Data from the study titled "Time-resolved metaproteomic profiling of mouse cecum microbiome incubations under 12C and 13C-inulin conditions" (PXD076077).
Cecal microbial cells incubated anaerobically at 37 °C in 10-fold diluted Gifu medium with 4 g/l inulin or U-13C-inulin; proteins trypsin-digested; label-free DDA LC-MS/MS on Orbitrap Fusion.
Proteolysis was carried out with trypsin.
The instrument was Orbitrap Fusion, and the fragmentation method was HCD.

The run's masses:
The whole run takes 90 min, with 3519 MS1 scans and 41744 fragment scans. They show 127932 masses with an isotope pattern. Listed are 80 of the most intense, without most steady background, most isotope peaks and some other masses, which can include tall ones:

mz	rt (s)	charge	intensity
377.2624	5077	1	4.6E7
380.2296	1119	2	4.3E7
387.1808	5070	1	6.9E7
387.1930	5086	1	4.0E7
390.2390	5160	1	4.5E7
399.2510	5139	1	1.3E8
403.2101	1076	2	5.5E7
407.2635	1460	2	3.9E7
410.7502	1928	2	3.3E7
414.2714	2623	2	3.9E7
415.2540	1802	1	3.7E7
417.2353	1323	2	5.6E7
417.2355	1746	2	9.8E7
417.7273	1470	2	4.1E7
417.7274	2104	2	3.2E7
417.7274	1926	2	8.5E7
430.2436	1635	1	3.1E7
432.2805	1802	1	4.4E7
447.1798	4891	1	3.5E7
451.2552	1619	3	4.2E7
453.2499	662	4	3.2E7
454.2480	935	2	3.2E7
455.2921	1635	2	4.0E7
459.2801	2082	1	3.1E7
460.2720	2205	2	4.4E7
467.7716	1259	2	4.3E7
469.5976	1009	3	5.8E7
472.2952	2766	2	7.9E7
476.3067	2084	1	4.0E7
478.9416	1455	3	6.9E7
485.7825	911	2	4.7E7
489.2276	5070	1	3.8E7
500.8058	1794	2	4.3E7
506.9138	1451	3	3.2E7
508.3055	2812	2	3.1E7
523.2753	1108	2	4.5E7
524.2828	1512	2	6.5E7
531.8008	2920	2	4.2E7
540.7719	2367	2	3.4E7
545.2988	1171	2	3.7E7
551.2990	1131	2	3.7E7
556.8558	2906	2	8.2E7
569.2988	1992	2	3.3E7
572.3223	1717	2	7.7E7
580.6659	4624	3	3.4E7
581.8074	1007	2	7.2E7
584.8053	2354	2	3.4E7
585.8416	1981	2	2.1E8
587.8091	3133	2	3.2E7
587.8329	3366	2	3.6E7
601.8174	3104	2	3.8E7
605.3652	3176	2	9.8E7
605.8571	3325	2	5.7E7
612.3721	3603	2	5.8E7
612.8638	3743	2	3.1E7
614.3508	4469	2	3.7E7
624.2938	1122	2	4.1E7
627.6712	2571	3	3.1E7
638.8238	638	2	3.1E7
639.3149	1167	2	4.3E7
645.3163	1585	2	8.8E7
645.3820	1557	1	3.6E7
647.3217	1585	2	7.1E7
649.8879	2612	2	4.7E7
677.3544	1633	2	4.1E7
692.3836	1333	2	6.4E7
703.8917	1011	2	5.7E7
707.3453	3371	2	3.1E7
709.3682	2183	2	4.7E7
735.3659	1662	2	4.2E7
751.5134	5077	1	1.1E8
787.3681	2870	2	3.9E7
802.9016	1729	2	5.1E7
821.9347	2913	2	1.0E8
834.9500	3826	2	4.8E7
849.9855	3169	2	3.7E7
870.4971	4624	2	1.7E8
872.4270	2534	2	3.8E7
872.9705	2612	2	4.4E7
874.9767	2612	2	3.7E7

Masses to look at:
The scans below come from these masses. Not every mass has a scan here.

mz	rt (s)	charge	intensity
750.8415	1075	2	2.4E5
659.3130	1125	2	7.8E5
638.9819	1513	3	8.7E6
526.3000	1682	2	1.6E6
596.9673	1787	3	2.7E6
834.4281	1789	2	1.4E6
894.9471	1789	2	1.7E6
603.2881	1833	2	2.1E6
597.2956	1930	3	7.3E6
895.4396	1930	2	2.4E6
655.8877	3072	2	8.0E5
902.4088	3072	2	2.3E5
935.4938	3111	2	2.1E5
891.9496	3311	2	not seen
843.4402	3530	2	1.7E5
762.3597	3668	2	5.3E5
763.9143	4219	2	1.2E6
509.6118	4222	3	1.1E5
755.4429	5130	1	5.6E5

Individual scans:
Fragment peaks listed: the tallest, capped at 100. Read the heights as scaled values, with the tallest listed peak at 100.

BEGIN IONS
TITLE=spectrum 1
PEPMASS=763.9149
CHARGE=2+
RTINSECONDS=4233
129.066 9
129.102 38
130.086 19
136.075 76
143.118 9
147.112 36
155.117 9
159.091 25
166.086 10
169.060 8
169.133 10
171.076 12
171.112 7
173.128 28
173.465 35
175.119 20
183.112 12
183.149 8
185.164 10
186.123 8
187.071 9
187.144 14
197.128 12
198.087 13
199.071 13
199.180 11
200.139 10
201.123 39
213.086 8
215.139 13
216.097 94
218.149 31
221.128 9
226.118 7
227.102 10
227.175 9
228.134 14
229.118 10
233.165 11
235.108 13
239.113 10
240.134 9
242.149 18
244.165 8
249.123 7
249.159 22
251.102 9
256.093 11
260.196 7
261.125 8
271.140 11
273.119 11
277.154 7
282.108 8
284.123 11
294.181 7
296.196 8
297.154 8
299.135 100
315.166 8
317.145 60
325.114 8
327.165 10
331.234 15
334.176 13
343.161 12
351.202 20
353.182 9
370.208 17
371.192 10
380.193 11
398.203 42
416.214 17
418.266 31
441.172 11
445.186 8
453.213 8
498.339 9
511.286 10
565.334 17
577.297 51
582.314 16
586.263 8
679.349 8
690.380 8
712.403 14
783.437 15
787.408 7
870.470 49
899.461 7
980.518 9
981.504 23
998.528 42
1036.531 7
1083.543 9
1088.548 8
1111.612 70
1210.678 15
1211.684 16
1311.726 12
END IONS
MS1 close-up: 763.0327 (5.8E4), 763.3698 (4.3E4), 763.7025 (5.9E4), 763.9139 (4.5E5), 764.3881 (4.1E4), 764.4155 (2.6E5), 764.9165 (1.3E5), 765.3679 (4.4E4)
Ion assignments:
m/z 147.11: y1
m/z 218.15: y2
m/z 331.23: y3
m/z 418.27: y4
m/z 565.33: y5
m/z 712.40: y6
m/z 783.44: y7
m/z 870.47: y8
m/z 998.53: y9
m/z 1111.61: y10
m/z 1210.68: y11
m/z 1311.73: y12
m/z 216.10: b2
m/z 317.15: b3
m/z 416.21: b4
m/z 129.10: y1-H2O
m/z 130.09: y1-NH3
m/z 200.14: y2-H2O
m/z 201.12: y2-NH3
m/z 980.52: y9-H2O
m/z 981.50: y9-NH3
m/z 198.09: b2-H2O
m/z 199.07: b2-NH3
m/z 299.14: b3-H2O
m/z 398.20: b4-H2O
m/z 511.29: b5-H2O
m/z 235.11: int(FS)
m/z 242.15: int(LQ)
m/z 297.15: int(NTV-H2O)
m/z 315.17: int(NTV)
m/z 453.21: int(SAFF)
m/z 1211.68: y11 isotope
Peptide: TNTVLQSAFFSIAK
Confidence: 99%

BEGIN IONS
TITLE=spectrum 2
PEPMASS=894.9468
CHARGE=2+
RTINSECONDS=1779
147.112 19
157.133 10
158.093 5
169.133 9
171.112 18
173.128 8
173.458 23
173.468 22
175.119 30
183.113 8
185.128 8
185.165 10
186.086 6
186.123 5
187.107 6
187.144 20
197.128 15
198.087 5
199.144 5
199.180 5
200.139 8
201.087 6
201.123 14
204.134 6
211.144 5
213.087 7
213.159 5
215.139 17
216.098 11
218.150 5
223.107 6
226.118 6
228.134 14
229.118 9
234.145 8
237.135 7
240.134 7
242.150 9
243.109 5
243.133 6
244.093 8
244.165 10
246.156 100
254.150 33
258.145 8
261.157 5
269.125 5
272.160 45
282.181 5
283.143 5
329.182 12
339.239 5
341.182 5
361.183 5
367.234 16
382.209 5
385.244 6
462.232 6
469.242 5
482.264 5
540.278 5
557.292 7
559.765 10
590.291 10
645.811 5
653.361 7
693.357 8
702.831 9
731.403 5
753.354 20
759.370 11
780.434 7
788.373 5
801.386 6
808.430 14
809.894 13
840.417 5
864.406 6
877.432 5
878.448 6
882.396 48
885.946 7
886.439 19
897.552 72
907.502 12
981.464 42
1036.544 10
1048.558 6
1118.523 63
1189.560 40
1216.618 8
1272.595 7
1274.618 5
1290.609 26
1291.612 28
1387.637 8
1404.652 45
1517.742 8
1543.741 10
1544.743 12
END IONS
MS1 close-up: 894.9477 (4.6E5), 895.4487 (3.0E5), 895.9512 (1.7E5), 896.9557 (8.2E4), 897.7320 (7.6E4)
Ion assignments:
m/z 175.12: y1
m/z 246.16: y2
m/z 361.18: y3
m/z 462.23: y4
m/z 590.29: y5
m/z 753.35: y6
m/z 882.40: y7
m/z 981.46: y8
m/z 1118.52: y9
m/z 559.77: y9++
m/z 1189.56: y10
m/z 1290.61: y11
m/z 645.81: y11++
m/z 1404.65: y12
m/z 702.83: y12++
m/z 1517.74: y13
m/z 759.37: y13++
m/z 809.89: y14++
m/z 171.11: b2
m/z 272.16: b3
m/z 385.24: b4
m/z 808.43: b8
m/z 907.50: b9
m/z 1036.54: b10
m/z 1543.74: b14
m/z 158.09: y1-NH3
m/z 1272.60: y11-H2O
m/z 1387.64: y12-NH3
m/z 801.39: y14-NH3++
m/z 254.15: b3-H2O
m/z 367.23: b4-H2O
m/z 482.26: b5-NH3
m/z 653.36: b7-H2O
m/z 244.17: a3
m/z 780.43: a8
m/z 885.95: parent-H2O++
m/z 886.44: parent-NH3++
m/z 187.14: int(IT-CO)
m/z 197.13: int(IT-H2O)
m/z 198.09: int(NT-H2O)
m/z 200.14: int(IN-CO)
m/z 201.12: int(VE-CO)
m/z 215.14: int(IT)
m/z 216.10: int(NT)
m/z 228.13: int(IN)
m/z 229.12: int(VE)
m/z 237.14: int(HV)
m/z 329.18: int(TIN)
m/z 1291.61: y11 isotope
m/z 1544.74: b14 isotope
Peptide: GITINTAHVEYQTDAR
Confidence: 99%

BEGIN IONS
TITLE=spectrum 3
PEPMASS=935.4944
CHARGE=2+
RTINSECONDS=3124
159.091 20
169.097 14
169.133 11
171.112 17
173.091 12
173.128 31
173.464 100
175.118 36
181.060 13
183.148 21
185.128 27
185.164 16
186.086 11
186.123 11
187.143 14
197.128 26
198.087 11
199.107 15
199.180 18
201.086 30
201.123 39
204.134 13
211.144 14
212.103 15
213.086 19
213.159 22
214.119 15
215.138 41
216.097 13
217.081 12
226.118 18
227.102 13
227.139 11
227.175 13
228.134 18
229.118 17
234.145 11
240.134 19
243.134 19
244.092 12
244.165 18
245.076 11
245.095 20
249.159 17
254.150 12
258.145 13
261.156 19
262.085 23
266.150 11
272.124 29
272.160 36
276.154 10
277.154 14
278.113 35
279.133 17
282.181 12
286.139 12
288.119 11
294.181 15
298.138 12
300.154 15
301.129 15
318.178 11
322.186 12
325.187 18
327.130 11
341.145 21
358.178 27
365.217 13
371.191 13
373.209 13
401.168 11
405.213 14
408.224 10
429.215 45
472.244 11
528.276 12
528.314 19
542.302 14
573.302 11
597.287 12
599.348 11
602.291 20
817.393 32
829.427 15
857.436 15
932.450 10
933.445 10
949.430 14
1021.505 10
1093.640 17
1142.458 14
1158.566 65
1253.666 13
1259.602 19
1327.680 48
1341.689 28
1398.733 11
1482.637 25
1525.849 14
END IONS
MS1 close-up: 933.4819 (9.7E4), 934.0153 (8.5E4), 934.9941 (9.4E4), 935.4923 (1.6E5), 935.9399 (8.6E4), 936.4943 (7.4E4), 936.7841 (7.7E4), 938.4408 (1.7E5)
Ion assignments: -
Peptide: no reliable match

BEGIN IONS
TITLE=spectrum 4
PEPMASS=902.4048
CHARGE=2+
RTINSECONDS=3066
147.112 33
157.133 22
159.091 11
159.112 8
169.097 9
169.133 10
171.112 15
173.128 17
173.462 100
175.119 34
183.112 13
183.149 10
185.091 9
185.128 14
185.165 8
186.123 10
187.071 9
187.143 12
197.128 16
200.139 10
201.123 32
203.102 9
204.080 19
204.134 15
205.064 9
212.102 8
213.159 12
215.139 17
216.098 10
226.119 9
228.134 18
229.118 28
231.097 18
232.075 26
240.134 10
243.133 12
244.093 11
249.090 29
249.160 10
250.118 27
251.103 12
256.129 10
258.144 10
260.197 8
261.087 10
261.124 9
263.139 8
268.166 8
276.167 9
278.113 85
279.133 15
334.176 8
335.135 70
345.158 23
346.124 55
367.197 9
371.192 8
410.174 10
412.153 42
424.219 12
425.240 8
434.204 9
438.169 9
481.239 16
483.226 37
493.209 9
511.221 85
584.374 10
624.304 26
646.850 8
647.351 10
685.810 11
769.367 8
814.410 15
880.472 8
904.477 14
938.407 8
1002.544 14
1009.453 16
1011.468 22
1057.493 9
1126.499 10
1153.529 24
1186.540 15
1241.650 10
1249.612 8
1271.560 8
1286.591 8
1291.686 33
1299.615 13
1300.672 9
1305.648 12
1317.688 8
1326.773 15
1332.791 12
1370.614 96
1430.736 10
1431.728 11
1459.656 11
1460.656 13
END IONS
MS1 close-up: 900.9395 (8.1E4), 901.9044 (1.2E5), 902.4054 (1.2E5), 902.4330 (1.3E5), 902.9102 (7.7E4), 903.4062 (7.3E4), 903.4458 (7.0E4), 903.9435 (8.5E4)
Ion assignments:
m/z 147.11: y1
m/z 204.13: y2
m/z 367.20: y3
m/z 424.22: y4
m/z 481.24: y5
m/z 814.41: y8
m/z 1057.49: y10
m/z 1186.54: y11
m/z 1299.62: y12
m/z 1459.66: y13
m/z 232.08: b2
m/z 345.16: b3
m/z 186.12: y2-H2O
m/z 204.08: a2
m/z 1460.66: y13 isotope
Peptide: C[Carbamidomethyl]ALC[Carbamidomethyl]LENEGYLGGYGK
Confidence: 90%

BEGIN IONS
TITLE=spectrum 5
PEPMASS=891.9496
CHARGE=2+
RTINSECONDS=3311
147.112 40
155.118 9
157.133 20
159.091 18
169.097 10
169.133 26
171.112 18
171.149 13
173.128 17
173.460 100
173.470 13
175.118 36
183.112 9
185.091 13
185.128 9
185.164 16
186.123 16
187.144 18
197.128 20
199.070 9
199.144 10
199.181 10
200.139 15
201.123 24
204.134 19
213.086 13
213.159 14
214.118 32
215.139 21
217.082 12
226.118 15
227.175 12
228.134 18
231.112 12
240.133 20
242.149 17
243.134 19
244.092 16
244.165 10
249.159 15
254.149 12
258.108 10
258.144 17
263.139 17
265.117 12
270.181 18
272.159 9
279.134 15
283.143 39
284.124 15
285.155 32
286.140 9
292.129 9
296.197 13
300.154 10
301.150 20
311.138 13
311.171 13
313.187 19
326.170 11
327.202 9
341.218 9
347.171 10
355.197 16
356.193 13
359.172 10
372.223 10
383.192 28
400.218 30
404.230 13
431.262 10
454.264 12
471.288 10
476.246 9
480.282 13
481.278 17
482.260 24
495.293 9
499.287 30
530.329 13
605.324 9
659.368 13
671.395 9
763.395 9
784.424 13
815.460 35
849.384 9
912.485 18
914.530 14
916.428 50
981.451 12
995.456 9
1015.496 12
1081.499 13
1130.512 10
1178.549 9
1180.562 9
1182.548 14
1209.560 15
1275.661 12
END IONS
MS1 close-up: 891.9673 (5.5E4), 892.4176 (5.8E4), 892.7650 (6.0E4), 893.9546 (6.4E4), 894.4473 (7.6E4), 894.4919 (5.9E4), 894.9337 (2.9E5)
Ion assignments:
m/z 147.11: y1
m/z 431.26: y5
m/z 530.33: y6
m/z 659.37: y7
m/z 815.46: y9
m/z 914.53: y10
m/z 311.14: b2
m/z 283.14: a2
Peptide: FYTNDDLVGVEVGGAVK
Confidence: 90%

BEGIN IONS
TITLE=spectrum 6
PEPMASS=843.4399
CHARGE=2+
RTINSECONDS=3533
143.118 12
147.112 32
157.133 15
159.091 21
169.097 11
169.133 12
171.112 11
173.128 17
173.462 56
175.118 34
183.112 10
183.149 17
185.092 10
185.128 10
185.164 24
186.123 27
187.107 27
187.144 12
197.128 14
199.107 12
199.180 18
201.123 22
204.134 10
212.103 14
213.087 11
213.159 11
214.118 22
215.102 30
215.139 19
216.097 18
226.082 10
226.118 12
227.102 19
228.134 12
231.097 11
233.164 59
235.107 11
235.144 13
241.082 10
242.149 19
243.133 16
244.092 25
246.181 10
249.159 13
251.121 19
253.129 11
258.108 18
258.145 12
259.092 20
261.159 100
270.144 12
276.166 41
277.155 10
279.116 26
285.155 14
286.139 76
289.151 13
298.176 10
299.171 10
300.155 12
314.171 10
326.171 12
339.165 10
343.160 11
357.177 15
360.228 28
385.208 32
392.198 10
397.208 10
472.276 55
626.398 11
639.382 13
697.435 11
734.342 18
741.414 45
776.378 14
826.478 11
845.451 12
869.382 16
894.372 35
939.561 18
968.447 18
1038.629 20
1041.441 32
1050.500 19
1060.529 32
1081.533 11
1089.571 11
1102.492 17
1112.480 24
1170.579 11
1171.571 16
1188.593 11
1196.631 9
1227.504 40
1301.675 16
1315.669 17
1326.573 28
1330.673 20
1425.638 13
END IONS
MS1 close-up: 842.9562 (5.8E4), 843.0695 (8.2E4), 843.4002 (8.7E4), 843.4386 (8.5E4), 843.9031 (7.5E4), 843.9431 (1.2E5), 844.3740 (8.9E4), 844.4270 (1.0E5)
Ion assignments:
m/z 147.11: y1
m/z 472.28: y4
m/z 741.41: y7
m/z 1060.53: y10
m/z 1188.59: y11
m/z 1301.68: y12
m/z 215.10: b2
m/z 286.14: b3
m/z 385.21: b4
m/z 1170.58: y11-H2O
m/z 1171.57: y11-NH3
m/z 187.11: a2
m/z 258.15: a3
m/z 270.14: int(PAT)
m/z 298.18: int(TPV)
m/z 299.17: int(LQG)
m/z 326.17: int(PVE)
Peptide: DVAVLQGFDPATPVEK
Confidence: 98%

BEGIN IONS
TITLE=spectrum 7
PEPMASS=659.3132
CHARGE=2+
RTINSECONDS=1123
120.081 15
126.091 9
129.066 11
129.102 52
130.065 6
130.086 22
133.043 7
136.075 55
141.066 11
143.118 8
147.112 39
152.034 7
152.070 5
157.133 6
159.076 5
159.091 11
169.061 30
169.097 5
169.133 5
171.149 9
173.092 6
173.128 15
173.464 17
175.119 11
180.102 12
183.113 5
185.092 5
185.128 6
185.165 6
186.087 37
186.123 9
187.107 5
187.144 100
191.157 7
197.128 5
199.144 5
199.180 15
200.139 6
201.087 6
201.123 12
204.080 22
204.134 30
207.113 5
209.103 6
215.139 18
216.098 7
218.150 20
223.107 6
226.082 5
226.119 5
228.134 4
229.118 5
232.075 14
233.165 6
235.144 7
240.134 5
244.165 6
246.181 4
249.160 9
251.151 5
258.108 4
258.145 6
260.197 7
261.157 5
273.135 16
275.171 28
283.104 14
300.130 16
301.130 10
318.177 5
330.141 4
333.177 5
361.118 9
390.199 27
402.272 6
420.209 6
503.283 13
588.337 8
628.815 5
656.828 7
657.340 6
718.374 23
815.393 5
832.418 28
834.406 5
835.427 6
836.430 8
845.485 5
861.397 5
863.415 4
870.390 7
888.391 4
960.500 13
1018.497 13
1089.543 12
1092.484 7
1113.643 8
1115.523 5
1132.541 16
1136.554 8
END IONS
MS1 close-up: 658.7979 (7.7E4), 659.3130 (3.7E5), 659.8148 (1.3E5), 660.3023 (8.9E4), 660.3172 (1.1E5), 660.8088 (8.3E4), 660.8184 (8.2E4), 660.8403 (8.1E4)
Ion assignments:
m/z 147.11: y1
m/z 204.13: y2
m/z 275.17: y3
m/z 390.20: y4
m/z 503.28: y5
m/z 718.37: y7
m/z 832.42: y8
m/z 1018.50: y9
m/z 1132.54: y10
m/z 186.09: b2
m/z 300.13: b3
m/z 129.10: y1-H2O
m/z 130.09: y1-NH3
m/z 186.12: y2-H2O
m/z 187.11: y2-NH3
m/z 258.15: y3-NH3
m/z 815.39: y8-NH3
m/z 1115.52: y10-NH3
m/z 169.06: b2-NH3
m/z 283.10: b3-NH3
m/z 330.14: int(NSQ)
m/z 159.09: immonium W
Peptide: GQNWNSQIDAGK
Confidence: 99%

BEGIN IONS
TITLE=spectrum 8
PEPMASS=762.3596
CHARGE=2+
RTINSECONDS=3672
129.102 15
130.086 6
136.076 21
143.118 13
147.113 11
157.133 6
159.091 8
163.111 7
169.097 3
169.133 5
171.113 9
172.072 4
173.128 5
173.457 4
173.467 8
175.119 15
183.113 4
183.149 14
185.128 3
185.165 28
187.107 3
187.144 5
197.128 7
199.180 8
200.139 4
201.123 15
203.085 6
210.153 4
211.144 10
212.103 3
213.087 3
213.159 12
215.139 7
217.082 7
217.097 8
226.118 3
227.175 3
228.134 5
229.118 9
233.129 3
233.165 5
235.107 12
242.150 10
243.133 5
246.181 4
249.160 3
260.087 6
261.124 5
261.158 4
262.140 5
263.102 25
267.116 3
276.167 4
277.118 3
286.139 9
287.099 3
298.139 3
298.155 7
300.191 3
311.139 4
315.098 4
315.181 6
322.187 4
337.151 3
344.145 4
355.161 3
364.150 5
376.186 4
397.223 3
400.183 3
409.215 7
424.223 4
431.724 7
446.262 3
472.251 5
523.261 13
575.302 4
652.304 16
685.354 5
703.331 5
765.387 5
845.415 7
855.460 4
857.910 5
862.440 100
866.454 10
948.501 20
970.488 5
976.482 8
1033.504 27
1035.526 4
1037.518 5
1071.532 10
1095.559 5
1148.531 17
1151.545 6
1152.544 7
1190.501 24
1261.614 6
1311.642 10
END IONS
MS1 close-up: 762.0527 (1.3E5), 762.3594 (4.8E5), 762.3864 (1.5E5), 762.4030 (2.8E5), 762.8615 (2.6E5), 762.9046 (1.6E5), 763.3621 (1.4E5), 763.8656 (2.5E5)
Ion assignments:
m/z 175.12: y1
m/z 322.19: y2
m/z 409.22: y3
m/z 523.26: y4
m/z 652.30: y5
m/z 765.39: y6
m/z 862.44: y7
m/z 431.72: y7++
m/z 976.48: y8
m/z 1033.50: y9
m/z 1148.53: y10
m/z 1261.61: y11
m/z 263.10: b2
m/z 376.19: b3
m/z 845.42: y7-NH3
m/z 235.11: a2
m/z 286.14: int(LDG)
m/z 287.10: int(DGN)
m/z 344.15: int(DLD)
m/z 400.18: int(LDGN)
Peptide: FDLDGNPIENSFR
Confidence: 99%

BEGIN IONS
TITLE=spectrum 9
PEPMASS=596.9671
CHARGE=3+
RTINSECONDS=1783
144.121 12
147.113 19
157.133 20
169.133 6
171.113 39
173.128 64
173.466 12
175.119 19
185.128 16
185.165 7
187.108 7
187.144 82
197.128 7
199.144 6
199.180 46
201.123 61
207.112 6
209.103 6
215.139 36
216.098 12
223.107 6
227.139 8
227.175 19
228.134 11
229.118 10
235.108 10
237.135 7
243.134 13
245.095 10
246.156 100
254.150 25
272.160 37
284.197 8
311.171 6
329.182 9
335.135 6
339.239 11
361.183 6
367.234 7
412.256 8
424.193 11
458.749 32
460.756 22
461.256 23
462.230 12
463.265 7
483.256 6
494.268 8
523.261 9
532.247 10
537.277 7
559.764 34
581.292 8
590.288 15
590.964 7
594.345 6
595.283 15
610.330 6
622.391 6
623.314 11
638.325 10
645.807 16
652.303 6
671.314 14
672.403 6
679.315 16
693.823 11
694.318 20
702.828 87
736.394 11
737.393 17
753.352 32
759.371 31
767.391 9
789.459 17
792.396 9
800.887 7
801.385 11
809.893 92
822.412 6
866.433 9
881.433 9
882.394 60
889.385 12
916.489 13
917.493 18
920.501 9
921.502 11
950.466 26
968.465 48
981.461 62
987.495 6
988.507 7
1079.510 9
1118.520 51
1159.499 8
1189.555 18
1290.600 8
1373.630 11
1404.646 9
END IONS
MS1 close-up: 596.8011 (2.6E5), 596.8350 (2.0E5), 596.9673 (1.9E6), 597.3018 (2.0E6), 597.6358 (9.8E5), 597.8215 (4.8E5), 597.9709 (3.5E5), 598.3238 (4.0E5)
Same neutral mass as scan 2, in a different charge state and at about the same time. The peaks in common include scan 2's y9++, y10, y11, y11++, y12, y12++, y13++ and y14++.
Ion assignments:
m/z 175.12: y1
m/z 246.16: y2
m/z 361.18: y3
m/z 462.23: y4
m/z 590.29: y5
m/z 753.35: y6
m/z 882.39: y7
m/z 981.46: y8
m/z 1118.52: y9
m/z 559.76: y9++
m/z 1189.56: y10
m/z 595.28: y10++
m/z 1290.60: y11
m/z 645.81: y11++
m/z 1404.65: y12
m/z 702.83: y12++
m/z 759.37: y13++
m/z 809.89: y14++
m/z 866.43: y15++
m/z 171.11: b2
m/z 272.16: b3
m/z 223.11: y4-NH3++
m/z 693.82: y12-H2O++
m/z 694.32: y12-NH3++
m/z 800.89: y14-H2O++
m/z 801.39: y14-NH3++
m/z 254.15: b3-H2O
m/z 367.23: b4-H2O
m/z 590.96: parent-H2O+++
m/z 187.14: int(IT-CO)
m/z 197.13: int(IT-H2O)
m/z 201.12: int(VE-CO)
m/z 209.10: int(AH)
m/z 215.14: int(IT)
m/z 216.10: int(NT)
m/z 228.13: int(IN)
m/z 229.12: int(VE)
m/z 237.14: int(HV)
m/z 311.17: int(TIN-H2O)
m/z 329.18: int(TIN)
m/z 424.19: int(NTAH)
Peptide: GITINTAHVEYQTDAR
Confidence: 99%

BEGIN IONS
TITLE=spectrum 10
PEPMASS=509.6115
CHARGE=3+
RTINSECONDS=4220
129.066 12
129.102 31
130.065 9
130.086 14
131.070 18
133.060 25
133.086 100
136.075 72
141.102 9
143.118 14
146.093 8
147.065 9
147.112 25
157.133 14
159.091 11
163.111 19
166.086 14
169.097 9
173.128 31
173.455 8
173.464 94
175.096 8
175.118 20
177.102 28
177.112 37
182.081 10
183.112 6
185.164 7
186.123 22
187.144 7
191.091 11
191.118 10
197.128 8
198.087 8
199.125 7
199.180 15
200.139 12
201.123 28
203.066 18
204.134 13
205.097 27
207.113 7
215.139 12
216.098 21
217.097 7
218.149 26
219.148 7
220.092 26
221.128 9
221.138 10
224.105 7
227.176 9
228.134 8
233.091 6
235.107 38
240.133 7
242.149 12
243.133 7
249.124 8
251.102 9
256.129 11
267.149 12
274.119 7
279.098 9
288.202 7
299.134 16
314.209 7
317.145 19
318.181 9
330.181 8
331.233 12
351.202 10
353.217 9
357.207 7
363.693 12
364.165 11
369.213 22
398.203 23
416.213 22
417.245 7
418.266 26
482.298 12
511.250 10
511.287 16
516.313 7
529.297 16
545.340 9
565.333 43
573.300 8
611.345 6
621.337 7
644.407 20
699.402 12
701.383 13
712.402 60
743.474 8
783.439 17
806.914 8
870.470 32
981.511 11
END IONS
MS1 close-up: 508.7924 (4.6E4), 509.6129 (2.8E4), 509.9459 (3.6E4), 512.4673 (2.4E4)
Same neutral mass as scan 1, at another charge and at about the same time. Shared peaks include that scan's y1, y2, y3, y4, y5, y6, y7 and y8.
Ion assignments:
m/z 147.11: y1
m/z 218.15: y2
m/z 331.23: y3
m/z 418.27: y4
m/z 565.33: y5
m/z 712.40: y6
m/z 783.44: y7
m/z 870.47: y8
m/z 216.10: b2
m/z 317.15: b3
m/z 416.21: b4
m/z 529.30: b5
m/z 129.10: y1-H2O
m/z 130.09: y1-NH3
m/z 200.14: y2-H2O
m/z 201.12: y2-NH3
m/z 314.21: y3-NH3
m/z 981.51: y9-NH3
m/z 198.09: b2-H2O
m/z 299.13: b3-H2O
m/z 398.20: b4-H2O
m/z 511.29: b5-H2O
Peptide: TNTVLQSAFFSIAK
Confidence: 99%

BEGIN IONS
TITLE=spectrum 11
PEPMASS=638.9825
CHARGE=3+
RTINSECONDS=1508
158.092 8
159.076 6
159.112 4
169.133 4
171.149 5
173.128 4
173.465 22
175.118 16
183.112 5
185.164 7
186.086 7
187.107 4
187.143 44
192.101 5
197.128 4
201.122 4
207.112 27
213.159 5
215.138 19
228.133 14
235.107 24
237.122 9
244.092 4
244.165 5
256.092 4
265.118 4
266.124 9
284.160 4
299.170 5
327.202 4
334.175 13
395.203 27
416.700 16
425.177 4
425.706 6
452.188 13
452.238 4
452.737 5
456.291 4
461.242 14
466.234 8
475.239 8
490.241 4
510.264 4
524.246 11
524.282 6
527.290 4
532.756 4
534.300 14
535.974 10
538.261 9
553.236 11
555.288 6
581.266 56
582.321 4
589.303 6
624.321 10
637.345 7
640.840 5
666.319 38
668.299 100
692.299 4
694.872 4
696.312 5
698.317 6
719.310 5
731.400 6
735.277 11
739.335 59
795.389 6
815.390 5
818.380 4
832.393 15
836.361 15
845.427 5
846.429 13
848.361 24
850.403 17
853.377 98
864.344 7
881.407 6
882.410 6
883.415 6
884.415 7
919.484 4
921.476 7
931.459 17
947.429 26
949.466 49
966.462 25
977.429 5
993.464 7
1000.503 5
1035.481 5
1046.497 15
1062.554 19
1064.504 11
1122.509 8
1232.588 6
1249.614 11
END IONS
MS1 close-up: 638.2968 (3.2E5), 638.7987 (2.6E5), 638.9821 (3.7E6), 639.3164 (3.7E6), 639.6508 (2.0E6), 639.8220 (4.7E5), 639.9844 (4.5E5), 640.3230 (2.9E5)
Ion assignments: -
Peptide: not identified

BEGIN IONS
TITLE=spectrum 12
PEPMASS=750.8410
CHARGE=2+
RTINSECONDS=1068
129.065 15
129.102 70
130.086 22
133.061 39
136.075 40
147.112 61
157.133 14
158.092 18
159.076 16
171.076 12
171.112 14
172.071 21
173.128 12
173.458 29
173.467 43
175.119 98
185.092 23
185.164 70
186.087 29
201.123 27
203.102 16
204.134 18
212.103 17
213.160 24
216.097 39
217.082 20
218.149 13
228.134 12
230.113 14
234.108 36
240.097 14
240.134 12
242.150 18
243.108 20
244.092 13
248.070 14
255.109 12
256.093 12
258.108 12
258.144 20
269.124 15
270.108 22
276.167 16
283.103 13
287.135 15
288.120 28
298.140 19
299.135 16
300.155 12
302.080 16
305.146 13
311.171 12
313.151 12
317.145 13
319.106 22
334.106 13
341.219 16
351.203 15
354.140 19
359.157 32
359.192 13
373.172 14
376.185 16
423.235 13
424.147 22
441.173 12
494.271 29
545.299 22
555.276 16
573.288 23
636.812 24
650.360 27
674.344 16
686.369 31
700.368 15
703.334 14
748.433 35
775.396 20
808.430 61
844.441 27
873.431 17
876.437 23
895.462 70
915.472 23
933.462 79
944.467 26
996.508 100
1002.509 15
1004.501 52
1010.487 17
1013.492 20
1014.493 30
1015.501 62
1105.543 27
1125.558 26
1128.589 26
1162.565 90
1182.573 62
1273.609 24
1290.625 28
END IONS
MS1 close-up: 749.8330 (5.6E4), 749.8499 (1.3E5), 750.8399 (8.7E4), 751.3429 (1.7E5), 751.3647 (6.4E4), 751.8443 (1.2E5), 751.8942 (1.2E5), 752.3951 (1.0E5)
Ion assignments:
m/z 175.12: y1
m/z 276.17: y2
m/z 423.24: y3
m/z 494.27: y4
m/z 650.36: y6
m/z 808.43: y8
m/z 895.46: y9
m/z 996.51: y10
m/z 1125.56: y11
m/z 1182.57: y12
m/z 172.07: b2
m/z 319.11: b3
m/z 158.09: y1-NH3
m/z 255.11: b3-CH4SO
m/z 302.08: b3-NH3
m/z 441.17: b5-CH4SO
m/z 216.10: int(GTG)
m/z 228.13: int(GVA)
m/z 240.13: int(TGV-H2O)
m/z 258.14: int(TGV)
m/z 270.11: int(GET-H2O)
m/z 288.12: int(GET)
m/z 334.11: int(M[Oxidation]GE)
Peptide: GNM[Oxidation]GETSGTGVAFTR
Confidence: 99%

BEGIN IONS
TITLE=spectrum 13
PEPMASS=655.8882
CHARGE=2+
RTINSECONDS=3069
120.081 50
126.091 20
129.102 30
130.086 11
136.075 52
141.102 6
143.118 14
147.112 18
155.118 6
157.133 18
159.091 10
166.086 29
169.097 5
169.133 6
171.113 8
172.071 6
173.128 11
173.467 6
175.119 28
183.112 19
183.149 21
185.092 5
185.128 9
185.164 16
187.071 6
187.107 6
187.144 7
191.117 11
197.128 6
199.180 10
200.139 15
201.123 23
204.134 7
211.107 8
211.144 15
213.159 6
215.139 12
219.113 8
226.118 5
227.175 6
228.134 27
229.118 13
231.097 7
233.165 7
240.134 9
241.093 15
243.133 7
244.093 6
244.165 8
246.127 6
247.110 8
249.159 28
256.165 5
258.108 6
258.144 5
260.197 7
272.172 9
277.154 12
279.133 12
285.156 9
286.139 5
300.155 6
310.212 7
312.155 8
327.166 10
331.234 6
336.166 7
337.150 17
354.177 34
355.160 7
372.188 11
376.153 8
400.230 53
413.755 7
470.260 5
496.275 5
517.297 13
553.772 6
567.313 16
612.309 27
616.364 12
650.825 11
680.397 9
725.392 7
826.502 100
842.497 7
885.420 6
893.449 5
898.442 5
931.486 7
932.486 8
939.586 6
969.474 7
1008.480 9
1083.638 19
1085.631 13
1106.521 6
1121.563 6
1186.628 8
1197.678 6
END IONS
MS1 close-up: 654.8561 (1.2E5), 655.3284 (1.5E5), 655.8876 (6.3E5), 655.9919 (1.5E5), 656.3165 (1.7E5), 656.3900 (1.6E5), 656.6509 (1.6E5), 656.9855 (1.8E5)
Ion assignments:
m/z 147.11: y1
m/z 260.20: y2
m/z 331.23: y3
m/z 616.36: y6
m/z 826.50: y8
m/z 413.76: y8++
m/z 1083.64: y11
m/z 228.13: b2
m/z 129.10: y1-H2O
m/z 130.09: y1-NH3
m/z 211.11: b2-NH3
m/z 200.14: a2
Peptide: QVSVAPLIGDAIK
Confidence: 75%

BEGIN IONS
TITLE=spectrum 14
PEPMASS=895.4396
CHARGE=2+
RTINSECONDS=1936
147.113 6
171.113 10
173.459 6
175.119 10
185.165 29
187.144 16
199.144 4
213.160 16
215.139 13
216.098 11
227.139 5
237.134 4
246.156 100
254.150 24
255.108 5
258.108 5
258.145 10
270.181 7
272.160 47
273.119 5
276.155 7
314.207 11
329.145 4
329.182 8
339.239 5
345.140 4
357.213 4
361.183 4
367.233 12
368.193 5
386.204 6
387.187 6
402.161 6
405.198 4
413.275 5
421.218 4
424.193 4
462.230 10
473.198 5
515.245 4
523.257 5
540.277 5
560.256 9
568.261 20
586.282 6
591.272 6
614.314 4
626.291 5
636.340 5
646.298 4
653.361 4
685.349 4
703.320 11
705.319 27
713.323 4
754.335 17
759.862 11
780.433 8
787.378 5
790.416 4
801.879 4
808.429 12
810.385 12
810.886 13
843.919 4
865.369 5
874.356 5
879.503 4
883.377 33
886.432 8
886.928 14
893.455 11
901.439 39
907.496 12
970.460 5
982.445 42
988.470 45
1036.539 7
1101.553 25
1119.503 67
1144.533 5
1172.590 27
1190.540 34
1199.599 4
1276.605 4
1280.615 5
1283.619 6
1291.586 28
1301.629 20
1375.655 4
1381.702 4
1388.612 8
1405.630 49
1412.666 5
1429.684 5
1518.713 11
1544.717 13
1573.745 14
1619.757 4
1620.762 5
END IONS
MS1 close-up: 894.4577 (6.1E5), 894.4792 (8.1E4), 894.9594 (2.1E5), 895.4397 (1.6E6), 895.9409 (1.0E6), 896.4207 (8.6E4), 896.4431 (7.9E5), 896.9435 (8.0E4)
Relative to scan 9, this peptide measures about 0.99 Da heavier. Shared peaks include scan 9's b2, b3, y1, y2, y3 and y4. Shifted by that mass: scan 9's y5 to 591.27, y6 to 754.34, y7 to 883.38, y8 to 982.45, y9 to 1119.50.
Ion assignments:
m/z 175.12: y1
m/z 246.16: y2
m/z 361.18: y3
m/z 462.23: y4
m/z 591.27: y5
m/z 754.34: y6
m/z 883.38: y7
m/z 982.45: y8
m/z 1119.50: y9
m/z 560.26: y9++
m/z 1190.54: y10
m/z 1291.59: y11
m/z 646.30: y11++
m/z 1405.63: y12
m/z 703.32: y12++
m/z 1518.71: y13
m/z 759.86: y13++
m/z 1619.76: y14
m/z 810.39: y14++
m/z 171.11: b2
m/z 272.16: b3
m/z 808.43: b8
m/z 907.50: b9
m/z 1036.54: b10
m/z 1199.60: b11
m/z 1429.68: b13
m/z 1544.72: b14
m/z 865.37: y7-H2O
m/z 1388.61: y12-NH3
m/z 801.88: y14-NH3++
m/z 254.15: b3-H2O
m/z 367.23: b4-H2O
m/z 653.36: b7-H2O
m/z 790.42: b8-H2O
m/z 1412.67: b13-NH3
m/z 780.43: a8
m/z 879.50: a9
m/z 886.43: parent-H2O++
m/z 886.93: parent-NH3++
m/z 187.14: int(IT-CO)
m/z 215.14: int(IT)
m/z 216.10: int(NT)
m/z 237.13: int(HV)
m/z 329.18: int(TIN)
m/z 424.19: int(NTAH)
m/z 810.89: y14++ isotope
m/z 1620.76: y14 isotope
Peptide: GITINTAHVEYQ[Deamidated]TDAR
Confidence: 99%

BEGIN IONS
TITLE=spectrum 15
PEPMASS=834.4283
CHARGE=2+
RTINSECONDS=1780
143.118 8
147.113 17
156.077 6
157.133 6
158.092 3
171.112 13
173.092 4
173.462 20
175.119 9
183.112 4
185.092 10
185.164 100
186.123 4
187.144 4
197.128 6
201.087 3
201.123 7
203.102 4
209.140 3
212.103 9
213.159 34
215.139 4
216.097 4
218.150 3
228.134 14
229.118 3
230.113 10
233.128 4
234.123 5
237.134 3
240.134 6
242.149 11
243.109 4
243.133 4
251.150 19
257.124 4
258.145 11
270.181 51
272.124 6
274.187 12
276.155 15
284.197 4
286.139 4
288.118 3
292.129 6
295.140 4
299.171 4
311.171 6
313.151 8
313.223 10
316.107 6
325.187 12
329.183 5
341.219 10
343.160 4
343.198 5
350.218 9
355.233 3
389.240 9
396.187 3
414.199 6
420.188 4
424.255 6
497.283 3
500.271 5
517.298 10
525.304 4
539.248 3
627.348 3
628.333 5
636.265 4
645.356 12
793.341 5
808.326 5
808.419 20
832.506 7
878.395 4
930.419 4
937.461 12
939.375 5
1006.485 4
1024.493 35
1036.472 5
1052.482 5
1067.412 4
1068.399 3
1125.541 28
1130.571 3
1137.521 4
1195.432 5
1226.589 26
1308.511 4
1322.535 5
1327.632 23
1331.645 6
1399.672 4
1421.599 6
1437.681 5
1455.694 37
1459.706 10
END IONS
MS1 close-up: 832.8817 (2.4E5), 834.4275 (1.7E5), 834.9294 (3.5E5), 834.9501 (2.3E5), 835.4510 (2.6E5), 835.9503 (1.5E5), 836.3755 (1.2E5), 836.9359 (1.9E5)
Ion assignments:
m/z 147.11: y1
m/z 276.16: y2
m/z 389.24: y3
m/z 517.30: y4
m/z 645.36: y5
m/z 808.42: y6
m/z 937.46: y7
m/z 1024.49: y8
m/z 1125.54: y9
m/z 1226.59: y10
m/z 1327.63: y11
m/z 1455.69: y13
m/z 213.16: b2
m/z 270.18: b3
m/z 341.22: b4
m/z 258.15: y2-H2O
m/z 500.27: y4-NH3
m/z 627.35: y5-H2O
m/z 628.33: y5-NH3
m/z 1006.49: y8-H2O
m/z 1437.68: y13-H2O
m/z 424.26: b5-H2O
m/z 525.30: b6-H2O
m/z 185.16: a2
m/z 313.22: a4
m/z 143.12: int(IG-CO)
m/z 171.11: int(IG)
m/z 173.09: int(AT)
m/z 185.09: int(TT-H2O)
m/z 203.10: int(TT)
m/z 212.10: int(GAT-H2O)
m/z 215.14: int(IE-CO)
m/z 230.11: int(GAT)
m/z 242.15: int(QI)
m/z 243.13: int(IE)
m/z 257.12: int(QQ)
m/z 292.13: int(YQ)
m/z 343.20: int(IGAT)
m/z 420.19: int(YQQ)
Peptide: VIGATTTSEYQQIEK
Confidence: 99%

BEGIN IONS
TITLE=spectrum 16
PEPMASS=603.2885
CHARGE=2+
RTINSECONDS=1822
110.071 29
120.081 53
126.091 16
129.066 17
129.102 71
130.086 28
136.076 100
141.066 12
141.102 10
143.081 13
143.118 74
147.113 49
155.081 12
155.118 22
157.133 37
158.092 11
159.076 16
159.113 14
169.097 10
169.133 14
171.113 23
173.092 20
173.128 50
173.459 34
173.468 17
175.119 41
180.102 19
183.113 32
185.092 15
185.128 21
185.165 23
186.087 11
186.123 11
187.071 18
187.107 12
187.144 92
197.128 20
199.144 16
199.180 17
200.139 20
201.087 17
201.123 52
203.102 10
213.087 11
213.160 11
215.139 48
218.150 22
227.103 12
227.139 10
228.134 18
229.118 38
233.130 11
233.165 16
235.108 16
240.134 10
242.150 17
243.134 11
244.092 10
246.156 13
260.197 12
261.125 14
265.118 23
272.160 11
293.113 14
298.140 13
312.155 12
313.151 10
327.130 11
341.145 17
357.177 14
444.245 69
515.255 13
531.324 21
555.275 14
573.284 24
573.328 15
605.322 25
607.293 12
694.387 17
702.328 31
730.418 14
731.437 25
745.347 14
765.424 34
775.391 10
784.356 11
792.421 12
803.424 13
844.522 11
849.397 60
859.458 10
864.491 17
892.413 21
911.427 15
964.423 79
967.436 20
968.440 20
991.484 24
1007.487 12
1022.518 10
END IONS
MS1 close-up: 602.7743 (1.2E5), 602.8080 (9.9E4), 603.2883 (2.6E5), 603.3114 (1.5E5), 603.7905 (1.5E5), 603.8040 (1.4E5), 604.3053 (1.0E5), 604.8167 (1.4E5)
Ion assignments:
m/z 147.11: y1
m/z 218.15: y2
m/z 444.25: y4
m/z 573.28: y5
m/z 702.33: y6
m/z 849.40: y7
m/z 964.42: y8
m/z 129.07: b2
m/z 242.15: b3
m/z 357.18: b4
m/z 129.10: y1-H2O
m/z 130.09: y1-NH3
m/z 200.14: y2-H2O
m/z 201.12: y2-NH3
m/z 555.28: y5-H2O
m/z 298.14: int(PEA)
m/z 120.08: immonium F
Peptide: GAIDFEEPEAK
Confidence: 99%

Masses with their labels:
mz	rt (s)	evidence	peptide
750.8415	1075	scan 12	GNM[Oxidation]GETSGTGVAFTR
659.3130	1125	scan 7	GQNWNSQIDAGK
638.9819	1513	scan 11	unknown
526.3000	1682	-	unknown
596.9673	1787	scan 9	GITINTAHVEYQTDAR
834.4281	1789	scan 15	VIGATTTSEYQQIEK
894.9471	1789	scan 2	GITINTAHVEYQTDAR
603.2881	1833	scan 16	GAIDFEEPEAK
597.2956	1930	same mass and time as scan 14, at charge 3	GITINTAHVEYQ[Deamidated]TDAR
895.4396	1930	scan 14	GITINTAHVEYQ[Deamidated]TDAR
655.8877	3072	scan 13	QVSVAPLIGDAIK (uncertain)
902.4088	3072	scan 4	C[Carbamidomethyl]ALC[Carbamidomethyl]LENEGYLGGYGK
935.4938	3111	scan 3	unknown
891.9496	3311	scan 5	FYTNDDLVGVEVGGAVK
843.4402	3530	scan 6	DVAVLQGFDPATPVEK
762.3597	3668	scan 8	FDLDGNPIENSFR
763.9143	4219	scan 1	TNTVLQSAFFSIAK
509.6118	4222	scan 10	TNTVLQSAFFSIAK
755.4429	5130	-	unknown